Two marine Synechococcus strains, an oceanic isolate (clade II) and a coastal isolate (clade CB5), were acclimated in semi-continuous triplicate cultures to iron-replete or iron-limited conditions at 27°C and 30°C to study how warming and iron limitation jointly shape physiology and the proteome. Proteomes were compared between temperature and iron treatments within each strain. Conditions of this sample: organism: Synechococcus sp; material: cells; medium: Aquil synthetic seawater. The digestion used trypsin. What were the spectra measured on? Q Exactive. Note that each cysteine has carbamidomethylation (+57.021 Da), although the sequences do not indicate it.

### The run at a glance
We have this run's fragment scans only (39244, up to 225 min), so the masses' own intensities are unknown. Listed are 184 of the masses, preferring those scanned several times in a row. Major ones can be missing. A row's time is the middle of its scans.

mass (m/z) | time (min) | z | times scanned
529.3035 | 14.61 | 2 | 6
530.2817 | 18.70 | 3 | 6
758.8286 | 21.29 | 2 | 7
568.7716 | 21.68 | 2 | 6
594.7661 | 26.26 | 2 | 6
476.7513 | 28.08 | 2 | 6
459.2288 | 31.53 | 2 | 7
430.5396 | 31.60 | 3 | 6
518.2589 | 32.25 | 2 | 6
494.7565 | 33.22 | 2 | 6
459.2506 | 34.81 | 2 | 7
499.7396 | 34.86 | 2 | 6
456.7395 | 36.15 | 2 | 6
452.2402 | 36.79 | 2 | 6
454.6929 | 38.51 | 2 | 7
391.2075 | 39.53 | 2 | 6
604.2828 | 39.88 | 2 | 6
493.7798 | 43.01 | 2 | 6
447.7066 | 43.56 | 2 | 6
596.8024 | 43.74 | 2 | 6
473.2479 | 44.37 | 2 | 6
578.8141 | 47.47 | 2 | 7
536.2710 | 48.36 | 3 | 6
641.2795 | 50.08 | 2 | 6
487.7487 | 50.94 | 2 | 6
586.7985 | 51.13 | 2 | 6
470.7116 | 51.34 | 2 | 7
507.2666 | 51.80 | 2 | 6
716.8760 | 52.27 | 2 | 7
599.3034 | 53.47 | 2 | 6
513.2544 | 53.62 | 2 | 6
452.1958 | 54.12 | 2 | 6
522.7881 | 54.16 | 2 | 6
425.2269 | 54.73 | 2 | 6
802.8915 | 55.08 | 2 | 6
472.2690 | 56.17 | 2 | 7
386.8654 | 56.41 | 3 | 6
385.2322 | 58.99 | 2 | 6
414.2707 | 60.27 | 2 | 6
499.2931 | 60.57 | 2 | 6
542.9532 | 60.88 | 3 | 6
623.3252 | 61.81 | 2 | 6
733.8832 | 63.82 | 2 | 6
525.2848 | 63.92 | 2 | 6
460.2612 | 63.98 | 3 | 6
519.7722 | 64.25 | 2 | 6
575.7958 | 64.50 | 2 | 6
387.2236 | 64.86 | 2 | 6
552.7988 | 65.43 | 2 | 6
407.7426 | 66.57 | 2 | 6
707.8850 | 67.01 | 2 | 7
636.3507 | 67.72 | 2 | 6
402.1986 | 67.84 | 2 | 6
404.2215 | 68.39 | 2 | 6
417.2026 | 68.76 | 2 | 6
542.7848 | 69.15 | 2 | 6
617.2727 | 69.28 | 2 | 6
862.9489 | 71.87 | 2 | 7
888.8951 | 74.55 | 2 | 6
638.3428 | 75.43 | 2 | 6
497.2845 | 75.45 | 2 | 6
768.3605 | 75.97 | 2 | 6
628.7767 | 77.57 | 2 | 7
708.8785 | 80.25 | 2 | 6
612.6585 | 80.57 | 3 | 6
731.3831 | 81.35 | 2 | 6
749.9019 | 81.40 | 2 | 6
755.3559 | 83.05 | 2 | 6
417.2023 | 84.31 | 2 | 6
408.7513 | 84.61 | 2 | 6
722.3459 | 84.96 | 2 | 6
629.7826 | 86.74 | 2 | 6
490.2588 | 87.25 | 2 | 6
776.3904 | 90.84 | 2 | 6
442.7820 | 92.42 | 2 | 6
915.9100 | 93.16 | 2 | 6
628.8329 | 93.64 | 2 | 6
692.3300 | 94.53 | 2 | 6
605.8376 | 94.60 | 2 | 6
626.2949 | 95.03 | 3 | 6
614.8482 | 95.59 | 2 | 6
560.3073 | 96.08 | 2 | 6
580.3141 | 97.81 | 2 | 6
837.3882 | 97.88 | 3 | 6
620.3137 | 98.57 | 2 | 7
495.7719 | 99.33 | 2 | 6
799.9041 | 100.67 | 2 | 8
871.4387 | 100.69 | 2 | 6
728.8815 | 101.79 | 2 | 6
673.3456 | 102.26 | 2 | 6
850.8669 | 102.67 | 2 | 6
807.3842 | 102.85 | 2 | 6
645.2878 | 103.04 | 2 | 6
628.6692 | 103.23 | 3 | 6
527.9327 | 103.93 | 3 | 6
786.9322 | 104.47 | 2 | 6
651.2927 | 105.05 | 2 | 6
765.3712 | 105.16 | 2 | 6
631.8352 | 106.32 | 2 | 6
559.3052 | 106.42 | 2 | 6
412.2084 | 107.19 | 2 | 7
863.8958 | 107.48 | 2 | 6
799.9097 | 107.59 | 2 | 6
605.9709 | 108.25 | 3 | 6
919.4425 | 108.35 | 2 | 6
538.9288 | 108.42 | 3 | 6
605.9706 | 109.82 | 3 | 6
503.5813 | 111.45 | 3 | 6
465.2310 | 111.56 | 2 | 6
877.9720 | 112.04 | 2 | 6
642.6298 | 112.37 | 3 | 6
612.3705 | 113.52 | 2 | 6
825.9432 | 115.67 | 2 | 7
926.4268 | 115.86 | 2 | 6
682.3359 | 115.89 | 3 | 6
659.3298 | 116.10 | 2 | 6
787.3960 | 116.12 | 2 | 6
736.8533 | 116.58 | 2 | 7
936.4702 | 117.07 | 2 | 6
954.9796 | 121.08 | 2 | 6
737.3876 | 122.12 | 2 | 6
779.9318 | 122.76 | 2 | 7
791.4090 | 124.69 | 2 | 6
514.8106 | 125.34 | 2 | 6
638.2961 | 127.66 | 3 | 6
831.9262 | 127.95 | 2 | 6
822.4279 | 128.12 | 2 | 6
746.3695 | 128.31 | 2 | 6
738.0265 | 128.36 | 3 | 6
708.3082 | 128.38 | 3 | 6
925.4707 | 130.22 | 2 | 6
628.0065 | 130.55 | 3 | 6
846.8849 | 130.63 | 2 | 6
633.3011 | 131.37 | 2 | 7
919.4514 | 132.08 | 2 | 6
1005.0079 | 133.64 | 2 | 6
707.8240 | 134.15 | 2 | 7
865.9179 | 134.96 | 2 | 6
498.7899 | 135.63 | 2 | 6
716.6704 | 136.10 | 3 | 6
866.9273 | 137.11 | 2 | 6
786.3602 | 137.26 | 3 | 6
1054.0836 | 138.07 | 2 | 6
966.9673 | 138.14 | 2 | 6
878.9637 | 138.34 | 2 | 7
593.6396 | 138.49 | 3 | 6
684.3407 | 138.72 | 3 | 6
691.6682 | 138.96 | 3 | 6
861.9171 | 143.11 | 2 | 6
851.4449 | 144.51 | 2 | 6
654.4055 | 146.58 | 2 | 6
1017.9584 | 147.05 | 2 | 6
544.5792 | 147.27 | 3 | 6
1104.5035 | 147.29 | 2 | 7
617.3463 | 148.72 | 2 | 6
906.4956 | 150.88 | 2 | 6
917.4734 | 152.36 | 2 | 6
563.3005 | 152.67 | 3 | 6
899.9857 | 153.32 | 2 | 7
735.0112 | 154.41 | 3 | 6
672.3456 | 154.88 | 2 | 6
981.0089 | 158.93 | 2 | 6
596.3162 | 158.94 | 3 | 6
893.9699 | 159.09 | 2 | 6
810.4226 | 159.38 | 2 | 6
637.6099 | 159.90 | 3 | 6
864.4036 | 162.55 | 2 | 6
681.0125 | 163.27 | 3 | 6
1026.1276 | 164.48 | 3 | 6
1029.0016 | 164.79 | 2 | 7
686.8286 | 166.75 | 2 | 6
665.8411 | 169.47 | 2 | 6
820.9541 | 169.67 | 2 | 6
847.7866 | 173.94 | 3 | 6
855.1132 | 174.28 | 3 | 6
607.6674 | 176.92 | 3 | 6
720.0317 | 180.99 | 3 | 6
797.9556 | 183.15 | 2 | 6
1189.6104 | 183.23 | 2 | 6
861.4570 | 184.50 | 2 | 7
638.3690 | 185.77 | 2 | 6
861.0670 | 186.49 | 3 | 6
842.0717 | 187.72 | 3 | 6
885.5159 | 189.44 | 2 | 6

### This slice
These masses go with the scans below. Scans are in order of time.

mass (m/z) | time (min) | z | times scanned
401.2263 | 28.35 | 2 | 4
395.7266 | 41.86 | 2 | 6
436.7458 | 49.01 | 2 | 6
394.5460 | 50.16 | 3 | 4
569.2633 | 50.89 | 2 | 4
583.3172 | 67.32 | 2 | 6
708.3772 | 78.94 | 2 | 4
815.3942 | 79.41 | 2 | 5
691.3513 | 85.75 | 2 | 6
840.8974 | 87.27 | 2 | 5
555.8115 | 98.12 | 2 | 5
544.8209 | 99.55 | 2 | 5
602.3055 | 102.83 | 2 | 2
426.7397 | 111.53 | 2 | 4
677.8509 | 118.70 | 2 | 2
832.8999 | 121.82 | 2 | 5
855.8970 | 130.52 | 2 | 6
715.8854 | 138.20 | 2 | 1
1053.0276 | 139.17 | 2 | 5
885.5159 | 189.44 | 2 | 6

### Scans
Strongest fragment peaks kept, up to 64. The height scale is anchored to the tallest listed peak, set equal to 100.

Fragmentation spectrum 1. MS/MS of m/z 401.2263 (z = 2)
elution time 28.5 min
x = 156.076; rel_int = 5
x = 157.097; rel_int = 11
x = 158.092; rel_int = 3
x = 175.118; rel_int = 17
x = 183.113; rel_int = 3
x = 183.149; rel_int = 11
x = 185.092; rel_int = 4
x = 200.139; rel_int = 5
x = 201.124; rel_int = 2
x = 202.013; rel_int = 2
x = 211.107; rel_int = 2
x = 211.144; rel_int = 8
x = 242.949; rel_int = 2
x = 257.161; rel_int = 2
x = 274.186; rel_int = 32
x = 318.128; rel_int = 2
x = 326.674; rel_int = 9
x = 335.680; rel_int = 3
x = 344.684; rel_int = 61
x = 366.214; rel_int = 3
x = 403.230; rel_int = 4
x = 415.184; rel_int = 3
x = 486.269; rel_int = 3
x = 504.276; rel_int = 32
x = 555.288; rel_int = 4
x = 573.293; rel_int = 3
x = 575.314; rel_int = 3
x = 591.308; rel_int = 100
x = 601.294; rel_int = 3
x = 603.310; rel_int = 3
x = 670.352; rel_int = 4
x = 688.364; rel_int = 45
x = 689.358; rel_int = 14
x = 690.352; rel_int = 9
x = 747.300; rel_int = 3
Assigned peaks: {"591.308": "y5", "344.684": "y6++", "688.364": "y6", "504.276": "y4", "274.186": "y2", "175.118": "y1", "183.149": "a2", "157.097": "int. PS-CO", "211.144": "b2", "185.092": "int. PS", "403.230": "y3", "670.352": "y6-H2O", "573.293": "y5-H2O", "415.184": "int. PSTE", "486.269": "y4-H2O", "158.092": "y1-NH3", "335.680": "y6-H2O++", "318.128": "int. STE", "257.161": "y2-NH3"}
Rank 1: LPSTEVR
Posterior probability: 99%
Next best: n/a

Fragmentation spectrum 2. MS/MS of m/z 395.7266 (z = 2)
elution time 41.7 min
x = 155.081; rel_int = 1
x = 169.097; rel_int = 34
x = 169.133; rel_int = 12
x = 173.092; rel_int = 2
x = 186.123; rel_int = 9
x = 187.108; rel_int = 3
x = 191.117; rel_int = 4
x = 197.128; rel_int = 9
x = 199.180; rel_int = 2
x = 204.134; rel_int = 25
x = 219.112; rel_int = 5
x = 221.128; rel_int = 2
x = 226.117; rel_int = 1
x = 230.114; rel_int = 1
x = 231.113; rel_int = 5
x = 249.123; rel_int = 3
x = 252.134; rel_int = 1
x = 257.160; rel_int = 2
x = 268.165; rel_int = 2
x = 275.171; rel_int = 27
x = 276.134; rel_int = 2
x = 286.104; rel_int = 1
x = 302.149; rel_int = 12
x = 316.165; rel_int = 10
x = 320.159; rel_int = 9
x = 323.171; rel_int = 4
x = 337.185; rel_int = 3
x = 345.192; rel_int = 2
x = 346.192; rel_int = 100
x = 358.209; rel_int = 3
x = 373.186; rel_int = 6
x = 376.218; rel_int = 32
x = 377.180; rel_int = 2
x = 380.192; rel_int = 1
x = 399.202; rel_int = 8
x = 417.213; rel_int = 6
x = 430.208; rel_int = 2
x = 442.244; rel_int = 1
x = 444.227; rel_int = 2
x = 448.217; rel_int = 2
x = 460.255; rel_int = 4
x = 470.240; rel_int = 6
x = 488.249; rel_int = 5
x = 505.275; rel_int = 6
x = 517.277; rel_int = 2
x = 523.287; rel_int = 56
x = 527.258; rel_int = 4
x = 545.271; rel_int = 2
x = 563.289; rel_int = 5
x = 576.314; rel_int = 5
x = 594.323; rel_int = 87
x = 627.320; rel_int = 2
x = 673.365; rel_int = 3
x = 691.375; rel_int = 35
Assigned peaks: {"346.192": "y7++", "594.323": "y6", "523.287": "y5", "691.375": "y7", "169.097": "int. PA", "376.218": "y4", "275.171": "y3", "204.134": "y2", "169.133": "a2", "302.149": "int. AFT-H2O", "316.165": "int. PAF", "197.128": "b2", "186.123": "y2-H2O", "320.159": "int. AFT", "417.213": "int. PAFT", "505.275": "y5-H2O", "576.314": "y6-H2O", "219.112": "int. AF", "231.113": "int. FT-H2O", "488.249": "int. PAFTA", "191.117": "int. AF-CO", "249.123": "int. FT", "337.185": "y7-H2O++", "187.108": "y2-NH3", "358.209": "y4-H2O", "673.365": "y7-H2O", "545.271": "int. PAFTAG", "173.092": "int. TA", "377.180": "int. FTAG", "257.160": "y3-H2O", "221.128": "int. FT-CO", "268.165": "b3", "230.114": "int. TAG", "155.081": "int. TA-H2O"}
Rank 1: VPAFTAGK
Posterior probability: 99%
Next best: n/a

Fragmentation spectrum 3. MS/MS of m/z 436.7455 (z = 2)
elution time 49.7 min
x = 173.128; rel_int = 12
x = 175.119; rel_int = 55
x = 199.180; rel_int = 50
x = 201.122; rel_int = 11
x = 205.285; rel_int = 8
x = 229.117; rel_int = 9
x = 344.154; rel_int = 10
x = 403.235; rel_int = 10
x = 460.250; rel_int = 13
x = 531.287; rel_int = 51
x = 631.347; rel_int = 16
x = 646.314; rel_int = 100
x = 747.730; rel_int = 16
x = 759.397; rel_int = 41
Assigned peaks: {"646.314": "y6", "175.119": "y1", "531.287": "y5", "199.180": "a2", "759.397": "y7", "460.250": "y4", "201.122": "int. LD-CO", "344.154": "y3-NH3", "229.117": "int. LD"}
Rank 1: ILDAVADR
Posterior probability: 99%
Next best: n/a

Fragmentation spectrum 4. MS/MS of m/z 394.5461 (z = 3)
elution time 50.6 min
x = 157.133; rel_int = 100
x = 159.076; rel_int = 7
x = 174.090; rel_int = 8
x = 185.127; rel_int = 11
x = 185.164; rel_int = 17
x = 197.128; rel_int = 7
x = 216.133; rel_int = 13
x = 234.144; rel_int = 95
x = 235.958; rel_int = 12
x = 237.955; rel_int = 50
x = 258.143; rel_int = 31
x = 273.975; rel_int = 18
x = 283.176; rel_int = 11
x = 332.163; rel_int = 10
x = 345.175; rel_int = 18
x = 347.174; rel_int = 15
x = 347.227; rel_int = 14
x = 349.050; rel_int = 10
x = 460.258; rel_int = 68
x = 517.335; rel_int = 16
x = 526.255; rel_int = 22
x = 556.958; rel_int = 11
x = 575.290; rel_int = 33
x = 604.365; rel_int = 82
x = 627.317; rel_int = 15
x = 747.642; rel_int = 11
Assigned peaks: {"234.144": "y2", "460.258": "b4", "345.175": "y3-H2O", "347.174": "b3", "216.133": "y2-H2O", "283.176": "b3-CH4SO", "332.163": "int. AM[Oxidation]L", "174.090": "b3++"}
Rank 1: KAM[Oxidation]LPVYESK
Posterior probability: 90%
Next best: n/a

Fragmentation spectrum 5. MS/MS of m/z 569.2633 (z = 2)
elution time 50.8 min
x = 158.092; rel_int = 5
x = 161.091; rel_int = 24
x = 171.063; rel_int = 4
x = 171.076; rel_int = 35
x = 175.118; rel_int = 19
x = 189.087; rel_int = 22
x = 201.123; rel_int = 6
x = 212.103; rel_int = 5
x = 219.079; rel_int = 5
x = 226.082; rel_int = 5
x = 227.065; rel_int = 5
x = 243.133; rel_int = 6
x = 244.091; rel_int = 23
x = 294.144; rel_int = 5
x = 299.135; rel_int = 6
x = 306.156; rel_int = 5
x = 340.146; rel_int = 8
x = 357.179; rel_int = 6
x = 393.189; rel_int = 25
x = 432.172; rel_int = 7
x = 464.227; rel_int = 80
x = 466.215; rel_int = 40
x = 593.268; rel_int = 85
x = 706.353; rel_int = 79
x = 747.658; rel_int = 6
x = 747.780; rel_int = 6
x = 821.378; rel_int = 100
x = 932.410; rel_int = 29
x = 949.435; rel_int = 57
Assigned peaks: {"821.378": "y7", "593.268": "y5", "464.227": "y4", "706.353": "y6", "949.435": "y8", "466.215": "y8-H2O++", "171.076": "b2-H2O", "932.410": "y8-NH3", "393.189": "y3", "161.091": "a2", "244.091": "int. QD", "189.087": "b2", "175.118": "y1", "432.172": "b4", "243.133": "int. LE", "299.135": "b3-H2O", "306.156": "y2", "158.092": "y1-NH3", "219.079": "int. SM"}
Rank 1: STQDLEASMR
Posterior probability: 99%
Next best: n/a

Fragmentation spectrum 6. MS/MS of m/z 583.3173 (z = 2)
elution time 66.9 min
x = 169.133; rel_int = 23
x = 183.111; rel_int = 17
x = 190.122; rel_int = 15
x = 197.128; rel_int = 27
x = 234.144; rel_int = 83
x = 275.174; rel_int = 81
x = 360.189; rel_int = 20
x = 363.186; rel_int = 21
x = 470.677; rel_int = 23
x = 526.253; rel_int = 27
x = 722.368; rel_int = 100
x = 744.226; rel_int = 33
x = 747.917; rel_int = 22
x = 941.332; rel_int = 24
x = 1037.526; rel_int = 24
Assigned peaks: {"722.368": "y6", "234.144": "y2", "197.128": "int. PV", "526.253": "y4", "1037.526": "y9", "169.133": "int. PV-CO", "363.186": "y3", "360.189": "int. PVY", "183.111": "b2-NH3"}
Rank 1: KAMLPVYESK
Posterior probability: 99%
Next best: n/a

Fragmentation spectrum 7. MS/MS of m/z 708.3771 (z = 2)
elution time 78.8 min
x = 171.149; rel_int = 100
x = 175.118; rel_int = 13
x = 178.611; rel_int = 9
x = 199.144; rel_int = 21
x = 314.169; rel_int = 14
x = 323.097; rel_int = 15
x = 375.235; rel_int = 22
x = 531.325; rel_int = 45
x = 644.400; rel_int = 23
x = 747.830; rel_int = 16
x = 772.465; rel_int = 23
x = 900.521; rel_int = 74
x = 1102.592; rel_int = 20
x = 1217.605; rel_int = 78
Assigned peaks: {"171.149": "a2", "1217.605": "y12", "900.521": "y9", "531.325": "y5", "644.400": "y6", "772.465": "y7", "375.235": "y3", "199.144": "b2", "1102.592": "y11", "314.169": "b3", "175.118": "y1"}
Rank 1: VVDSDGAQLGVISR
Posterior probability: 99%
Next best: n/a

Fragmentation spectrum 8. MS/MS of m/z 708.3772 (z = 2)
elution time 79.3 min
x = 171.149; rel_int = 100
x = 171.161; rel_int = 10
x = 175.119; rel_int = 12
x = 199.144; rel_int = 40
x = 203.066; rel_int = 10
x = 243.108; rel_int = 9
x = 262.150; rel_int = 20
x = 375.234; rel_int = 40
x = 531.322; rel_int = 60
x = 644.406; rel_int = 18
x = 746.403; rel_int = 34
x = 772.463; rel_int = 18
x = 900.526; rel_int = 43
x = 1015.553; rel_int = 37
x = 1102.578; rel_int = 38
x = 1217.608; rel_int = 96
The same precursor as scan 7. Shared peaks include that scan's y1, y3, y5, y6, y7, y9, y11 and y12.
Assigned peaks: {"171.149": "a2", "1217.608": "y12", "531.322": "y5", "900.526": "y9", "199.144": "b2", "375.234": "y3", "1102.578": "y11", "1015.553": "y10", "262.150": "y2", "772.463": "y7", "644.406": "y6", "175.119": "y1", "203.066": "int. DS"}
Rank 1: VVDSDGAQLGVISR
Posterior probability: 99%
Next best: n/a

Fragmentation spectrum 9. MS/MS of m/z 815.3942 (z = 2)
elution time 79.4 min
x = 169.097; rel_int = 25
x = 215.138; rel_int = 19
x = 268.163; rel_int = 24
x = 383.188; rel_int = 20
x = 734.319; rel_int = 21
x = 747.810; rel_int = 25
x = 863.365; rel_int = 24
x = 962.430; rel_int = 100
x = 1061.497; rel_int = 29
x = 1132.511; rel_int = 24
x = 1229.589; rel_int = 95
Assigned peaks: {"962.430": "y8", "1229.589": "y11", "1061.497": "y9", "169.097": "int. PA", "268.163": "int. PAV", "863.365": "y7", "734.319": "y6", "383.188": "b4-H2O", "215.138": "int. IT"}
Rank 1: EGITPAVVEGDSYHR
Posterior probability: 90%
Next best: n/a

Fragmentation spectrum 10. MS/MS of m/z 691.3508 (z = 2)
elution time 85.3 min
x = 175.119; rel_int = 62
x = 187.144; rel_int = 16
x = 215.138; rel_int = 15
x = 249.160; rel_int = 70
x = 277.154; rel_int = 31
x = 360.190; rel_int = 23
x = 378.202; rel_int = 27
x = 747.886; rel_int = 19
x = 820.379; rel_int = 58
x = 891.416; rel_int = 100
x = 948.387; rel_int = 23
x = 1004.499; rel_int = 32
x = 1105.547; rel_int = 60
Assigned peaks: {"891.416": "y8", "249.160": "a2", "175.119": "y1", "1105.547": "y10", "820.379": "y7", "1004.499": "y9", "277.154": "b2", "378.202": "b3", "360.190": "b3-H2O", "187.144": "int. TL-CO", "215.138": "int. TL"}
Rank 1: LYTLATSVNEDR
Posterior probability: 90%
Next best: n/a

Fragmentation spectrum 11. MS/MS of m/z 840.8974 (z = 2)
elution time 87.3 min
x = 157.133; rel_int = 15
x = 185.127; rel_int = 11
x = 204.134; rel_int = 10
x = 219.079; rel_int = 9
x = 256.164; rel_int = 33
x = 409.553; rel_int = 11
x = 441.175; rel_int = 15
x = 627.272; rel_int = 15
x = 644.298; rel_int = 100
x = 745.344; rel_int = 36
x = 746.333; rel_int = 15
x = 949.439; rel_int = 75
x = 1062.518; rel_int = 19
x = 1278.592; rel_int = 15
Assigned peaks: {"644.298": "y6", "949.439": "y9", "745.344": "y7", "256.164": "b3", "1062.518": "y10", "627.272": "y6-NH3", "1278.592": "y12", "157.133": "a2", "185.127": "b2", "204.134": "y2", "219.079": "int. AM[Oxidation]"}
Rank 1: AIAM[Oxidation]SELGFTPNNDGK
Posterior probability: 99%
Next best: n/a

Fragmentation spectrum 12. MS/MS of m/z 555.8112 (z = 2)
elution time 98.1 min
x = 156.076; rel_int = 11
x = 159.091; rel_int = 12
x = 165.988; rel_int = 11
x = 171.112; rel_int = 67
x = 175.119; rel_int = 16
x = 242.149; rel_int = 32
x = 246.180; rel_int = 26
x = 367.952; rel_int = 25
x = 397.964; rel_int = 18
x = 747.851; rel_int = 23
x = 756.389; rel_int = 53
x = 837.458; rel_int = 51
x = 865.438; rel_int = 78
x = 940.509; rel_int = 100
Assigned peaks: {"940.509": "y8", "865.438": "b8", "171.112": "b2", "756.389": "y6", "242.149": "b3", "246.180": "y2"}
Rank 1: AVALVYPEVK with a sodium ion in place of a proton (+21.982 Da); the site is not settled
Posterior probability: 40%
Next best: n/a

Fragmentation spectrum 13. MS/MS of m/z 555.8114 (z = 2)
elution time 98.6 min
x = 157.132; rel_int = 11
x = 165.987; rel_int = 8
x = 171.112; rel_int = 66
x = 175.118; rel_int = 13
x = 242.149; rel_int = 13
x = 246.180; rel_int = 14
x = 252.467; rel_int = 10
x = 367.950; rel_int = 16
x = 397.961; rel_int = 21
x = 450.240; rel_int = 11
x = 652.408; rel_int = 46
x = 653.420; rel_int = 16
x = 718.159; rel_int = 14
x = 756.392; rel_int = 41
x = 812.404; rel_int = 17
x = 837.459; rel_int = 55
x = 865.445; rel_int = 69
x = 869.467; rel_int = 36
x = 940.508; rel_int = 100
Assigned peaks: {"940.508": "y8", "865.445": "b8", "171.112": "b2", "756.392": "y6", "869.467": "y7", "246.180": "y2", "242.149": "b3"}
Rank 1: AVALVYPEVK and a sodium ion in place of a proton (+21.982 Da), position not fixed by the fragments
Posterior probability: 40%
Next best: n/a

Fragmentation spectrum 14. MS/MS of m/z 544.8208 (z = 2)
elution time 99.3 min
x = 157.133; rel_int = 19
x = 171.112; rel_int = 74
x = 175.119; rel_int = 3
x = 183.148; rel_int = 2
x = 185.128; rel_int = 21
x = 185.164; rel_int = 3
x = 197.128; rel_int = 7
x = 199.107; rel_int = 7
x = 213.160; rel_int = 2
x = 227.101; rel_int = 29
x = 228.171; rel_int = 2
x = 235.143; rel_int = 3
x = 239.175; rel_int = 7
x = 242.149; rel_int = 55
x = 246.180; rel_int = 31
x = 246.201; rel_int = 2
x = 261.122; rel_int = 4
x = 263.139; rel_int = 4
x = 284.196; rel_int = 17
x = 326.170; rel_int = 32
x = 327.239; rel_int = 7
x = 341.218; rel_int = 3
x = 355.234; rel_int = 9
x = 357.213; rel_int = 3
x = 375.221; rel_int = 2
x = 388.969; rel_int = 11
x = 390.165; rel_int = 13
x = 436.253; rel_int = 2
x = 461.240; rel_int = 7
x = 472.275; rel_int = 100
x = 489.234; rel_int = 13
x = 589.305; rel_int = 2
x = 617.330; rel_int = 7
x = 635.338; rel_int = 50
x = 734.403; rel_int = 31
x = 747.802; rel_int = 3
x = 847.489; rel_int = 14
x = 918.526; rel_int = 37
Assigned peaks: {"472.275": "y4", "171.112": "b2", "242.149": "b3", "635.338": "y5", "918.526": "y8", "326.170": "int. PEV", "734.403": "y6", "246.180": "y2", "227.101": "int. PE", "185.128": "int. AL", "157.133": "int. AL-CO", "284.196": "int. VAL", "847.489": "y7", "489.234": "int. VYPE", "390.165": "int. YPE", "355.234": "b4", "327.239": "a4", "199.107": "int. PE-CO", "617.330": "y5-H2O", "261.122": "int. YP", "263.139": "int. VY", "185.164": "int. LV-CO", "235.143": "int. VY-CO", "357.213": "y3-H2O", "213.160": "int. LV", "228.171": "y2-H2O", "375.221": "y3"}
Rank 1: AVALVYPEVK
Posterior probability: 99%
Next best: n/a

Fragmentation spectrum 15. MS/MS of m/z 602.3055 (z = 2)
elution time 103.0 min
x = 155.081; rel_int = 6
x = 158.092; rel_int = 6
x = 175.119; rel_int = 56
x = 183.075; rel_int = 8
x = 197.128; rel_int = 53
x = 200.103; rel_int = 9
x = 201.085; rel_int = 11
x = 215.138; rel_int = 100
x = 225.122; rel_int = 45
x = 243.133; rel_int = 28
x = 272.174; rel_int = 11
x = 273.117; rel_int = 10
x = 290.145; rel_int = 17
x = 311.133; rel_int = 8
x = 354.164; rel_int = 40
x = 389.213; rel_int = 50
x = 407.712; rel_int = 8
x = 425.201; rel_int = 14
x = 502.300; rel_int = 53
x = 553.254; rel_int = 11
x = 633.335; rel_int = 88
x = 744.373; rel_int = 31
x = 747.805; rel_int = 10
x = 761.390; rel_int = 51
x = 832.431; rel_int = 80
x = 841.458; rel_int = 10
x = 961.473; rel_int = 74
Assigned peaks: {"215.138": "a2", "633.335": "y5", "832.431": "y7", "961.473": "y8", "175.119": "y1", "502.300": "y4", "761.390": "y6", "389.213": "y3", "225.122": "b2-H2O", "354.164": "b3-H2O", "744.373": "y6-NH3", "243.133": "b2", "290.145": "y2", "425.201": "b4-H2O", "553.254": "b5-H2O", "201.085": "int. EA", "273.117": "y2-NH3", "200.103": "int. AQ", "407.712": "y7-H2O++", "183.075": "int. EA-H2O", "158.092": "y1-NH3"}
Rank 1: ELEAQMLVDR
Posterior probability: 99%
Next best: n/a

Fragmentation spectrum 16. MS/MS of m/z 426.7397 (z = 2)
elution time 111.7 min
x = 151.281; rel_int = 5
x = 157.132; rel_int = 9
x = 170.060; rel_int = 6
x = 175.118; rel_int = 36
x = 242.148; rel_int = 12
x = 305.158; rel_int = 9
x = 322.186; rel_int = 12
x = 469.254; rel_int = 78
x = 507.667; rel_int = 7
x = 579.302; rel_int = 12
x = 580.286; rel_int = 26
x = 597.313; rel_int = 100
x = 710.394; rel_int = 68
Assigned peaks: {"597.313": "y4", "469.254": "y3", "710.394": "y5", "175.118": "y1", "580.286": "y4-NH3", "242.148": "int. IQ", "579.302": "y4-H2O", "322.186": "y2", "305.158": "y2-NH3"}
Rank 1: AAIQFFR
Posterior probability: 99%
Next best: n/a

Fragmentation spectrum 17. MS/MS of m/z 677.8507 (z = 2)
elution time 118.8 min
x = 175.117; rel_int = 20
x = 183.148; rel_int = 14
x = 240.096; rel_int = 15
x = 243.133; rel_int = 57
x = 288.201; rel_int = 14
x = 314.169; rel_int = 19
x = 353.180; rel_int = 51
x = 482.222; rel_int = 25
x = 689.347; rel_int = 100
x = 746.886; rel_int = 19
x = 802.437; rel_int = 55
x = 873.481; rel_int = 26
Assigned peaks: {"689.347": "y7", "243.133": "int. LE", "802.437": "y8", "353.180": "b3", "873.481": "y9", "482.222": "b4", "175.117": "y1", "314.169": "int. LEA", "240.096": "b2", "288.201": "y2"}
Rank 1: [Gln->pyro-Glu]-QQLEALGGSAELR
Posterior probability: 99%
Next best: n/a

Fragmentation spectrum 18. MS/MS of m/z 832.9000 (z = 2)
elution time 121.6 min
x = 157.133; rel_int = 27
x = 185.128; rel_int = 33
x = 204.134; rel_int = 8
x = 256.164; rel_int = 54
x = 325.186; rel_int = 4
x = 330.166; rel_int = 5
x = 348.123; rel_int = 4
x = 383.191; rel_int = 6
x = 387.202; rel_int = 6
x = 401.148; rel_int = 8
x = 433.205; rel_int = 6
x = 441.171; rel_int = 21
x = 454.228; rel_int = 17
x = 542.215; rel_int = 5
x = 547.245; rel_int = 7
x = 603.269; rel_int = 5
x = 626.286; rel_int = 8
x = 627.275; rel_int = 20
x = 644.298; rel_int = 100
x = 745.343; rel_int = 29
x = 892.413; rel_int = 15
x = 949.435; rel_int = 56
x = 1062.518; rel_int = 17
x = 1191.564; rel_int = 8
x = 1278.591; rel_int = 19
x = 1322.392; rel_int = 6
Compared with scan 11, this peptide measures about 15.99 Da lighter. The peaks in common include that scan's b2, b3, y2, y6, y7, y9, y10 and y12.
Assigned peaks: {"644.298": "y6", "949.435": "y9", "256.164": "b3", "185.128": "b2", "745.343": "y7", "157.133": "a2", "441.171": "int. PNND", "627.275": "y6-NH3", "1278.591": "y12", "1062.518": "y10", "892.413": "y8", "1191.564": "y11", "204.134": "y2", "626.286": "y6-H2O", "547.245": "y5", "433.205": "y4", "387.202": "b4", "330.166": "int. SEL", "348.123": "int. MSE"}
Rank 1: AIAMSELGFTPNNDGK
Posterior probability: 99%
Next best: n/a

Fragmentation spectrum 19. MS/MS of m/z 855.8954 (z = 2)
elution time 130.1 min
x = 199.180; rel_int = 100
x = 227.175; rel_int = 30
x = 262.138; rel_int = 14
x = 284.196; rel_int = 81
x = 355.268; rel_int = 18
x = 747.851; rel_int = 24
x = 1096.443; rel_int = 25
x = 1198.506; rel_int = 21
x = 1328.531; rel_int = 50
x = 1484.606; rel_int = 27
Assigned peaks: {"199.180": "a2", "284.196": "b3", "1328.531": "y12", "227.175": "b2", "1484.606": "y14", "1096.443": "y10", "262.138": "y2"}
Rank 1: IIGVMTFDDGGEVDDK
Posterior probability: 90%
Next best: n/a

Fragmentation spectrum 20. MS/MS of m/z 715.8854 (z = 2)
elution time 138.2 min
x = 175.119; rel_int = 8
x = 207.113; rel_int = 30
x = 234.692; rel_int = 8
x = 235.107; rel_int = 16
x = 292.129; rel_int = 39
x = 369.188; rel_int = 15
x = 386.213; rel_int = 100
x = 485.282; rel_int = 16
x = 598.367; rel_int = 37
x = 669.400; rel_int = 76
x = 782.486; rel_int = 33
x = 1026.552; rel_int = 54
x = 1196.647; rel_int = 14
Assigned peaks: {"386.213": "y4", "669.400": "y7", "1026.552": "y10", "292.129": "b3", "598.367": "y6", "782.486": "y8", "207.113": "a2", "485.282": "y5", "235.107": "b2", "369.188": "y4-NH3", "1196.647": "y12", "175.119": "y1"}
Rank 1: AYGIDEIALVPGGR
Posterior probability: 99%
Next best: n/a

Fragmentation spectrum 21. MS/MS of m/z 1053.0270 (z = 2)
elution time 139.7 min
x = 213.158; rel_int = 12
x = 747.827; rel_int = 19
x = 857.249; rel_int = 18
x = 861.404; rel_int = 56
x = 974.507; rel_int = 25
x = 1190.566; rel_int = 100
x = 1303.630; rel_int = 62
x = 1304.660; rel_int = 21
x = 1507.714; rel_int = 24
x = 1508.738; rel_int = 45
Assigned peaks: {"1190.566": "y11", "1303.630": "y12", "861.404": "y8", "974.507": "y9", "1507.714": "y14", "213.158": "b2"}
Rank 1: VLQQEGFISEISEQGEGVR
Posterior probability: 90%
Next best: n/a

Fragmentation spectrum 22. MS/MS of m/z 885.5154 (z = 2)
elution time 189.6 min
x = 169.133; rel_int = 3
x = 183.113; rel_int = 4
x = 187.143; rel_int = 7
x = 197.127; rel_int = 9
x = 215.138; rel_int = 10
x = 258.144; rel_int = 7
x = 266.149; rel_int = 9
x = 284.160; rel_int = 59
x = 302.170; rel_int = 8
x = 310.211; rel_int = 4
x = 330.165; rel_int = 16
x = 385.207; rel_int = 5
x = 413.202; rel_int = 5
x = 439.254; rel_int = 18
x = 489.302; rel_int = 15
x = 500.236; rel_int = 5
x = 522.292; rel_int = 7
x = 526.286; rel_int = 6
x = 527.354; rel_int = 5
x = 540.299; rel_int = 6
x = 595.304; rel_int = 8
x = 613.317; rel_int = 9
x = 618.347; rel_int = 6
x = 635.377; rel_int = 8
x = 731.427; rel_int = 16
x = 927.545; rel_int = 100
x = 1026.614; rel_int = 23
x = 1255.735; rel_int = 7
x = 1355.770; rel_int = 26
Assigned peaks: no assignments
Rank 1: no peptide assigned

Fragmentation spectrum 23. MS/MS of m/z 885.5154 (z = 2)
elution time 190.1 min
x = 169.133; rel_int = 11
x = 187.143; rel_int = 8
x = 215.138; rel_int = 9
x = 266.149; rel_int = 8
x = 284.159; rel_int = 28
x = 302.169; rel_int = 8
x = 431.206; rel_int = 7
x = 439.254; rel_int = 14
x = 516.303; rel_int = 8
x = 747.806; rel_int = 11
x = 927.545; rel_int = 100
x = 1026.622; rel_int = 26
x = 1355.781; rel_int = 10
Assigned peaks: {"927.545": "y8", "284.159": "b3-H2O", "1026.622": "y9", "1355.781": "y12", "215.138": "int. TI", "302.169": "b3", "187.143": "int. TI-CO", "516.303": "b5"}
Rank 1: ISTITDLVPVLE[Methyl]TVQK
Posterior probability: 35%
Next best: n/a

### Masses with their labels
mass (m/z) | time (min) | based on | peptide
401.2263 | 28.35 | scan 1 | LPSTEVR
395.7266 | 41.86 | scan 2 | VPAFTAGK
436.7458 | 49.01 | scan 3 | ILDAVADR
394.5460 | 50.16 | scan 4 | KAM[Oxidation]LPVYESK
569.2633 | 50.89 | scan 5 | STQDLEASMR
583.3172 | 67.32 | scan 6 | KAMLPVYESK
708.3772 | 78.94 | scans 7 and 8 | VVDSDGAQLGVISR
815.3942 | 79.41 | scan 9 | EGITPAVVEGDSYHR
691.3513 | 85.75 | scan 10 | LYTLATSVNEDR
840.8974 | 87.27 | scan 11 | AIAM[Oxidation]SELGFTPNNDGK
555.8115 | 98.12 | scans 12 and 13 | AVALVYPEVK with a sodium ion in place of a proton (+21.982 Da) (unlocalised) (only a guess)
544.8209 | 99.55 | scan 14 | AVALVYPEVK
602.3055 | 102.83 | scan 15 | ELEAQMLVDR
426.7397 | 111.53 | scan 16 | AAIQFFR
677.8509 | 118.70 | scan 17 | [Gln->pyro-Glu]-QQLEALGGSAELR
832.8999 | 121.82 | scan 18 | AIAMSELGFTPNNDGK
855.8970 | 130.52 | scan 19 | IIGVMTFDDGGEVDDK
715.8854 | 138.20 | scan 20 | AYGIDEIALVPGGR
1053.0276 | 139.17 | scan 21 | VLQQEGFISEISEQGEGVR
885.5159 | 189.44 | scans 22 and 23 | ISTITDLVPVLE[Methyl]TVQK (only a guess)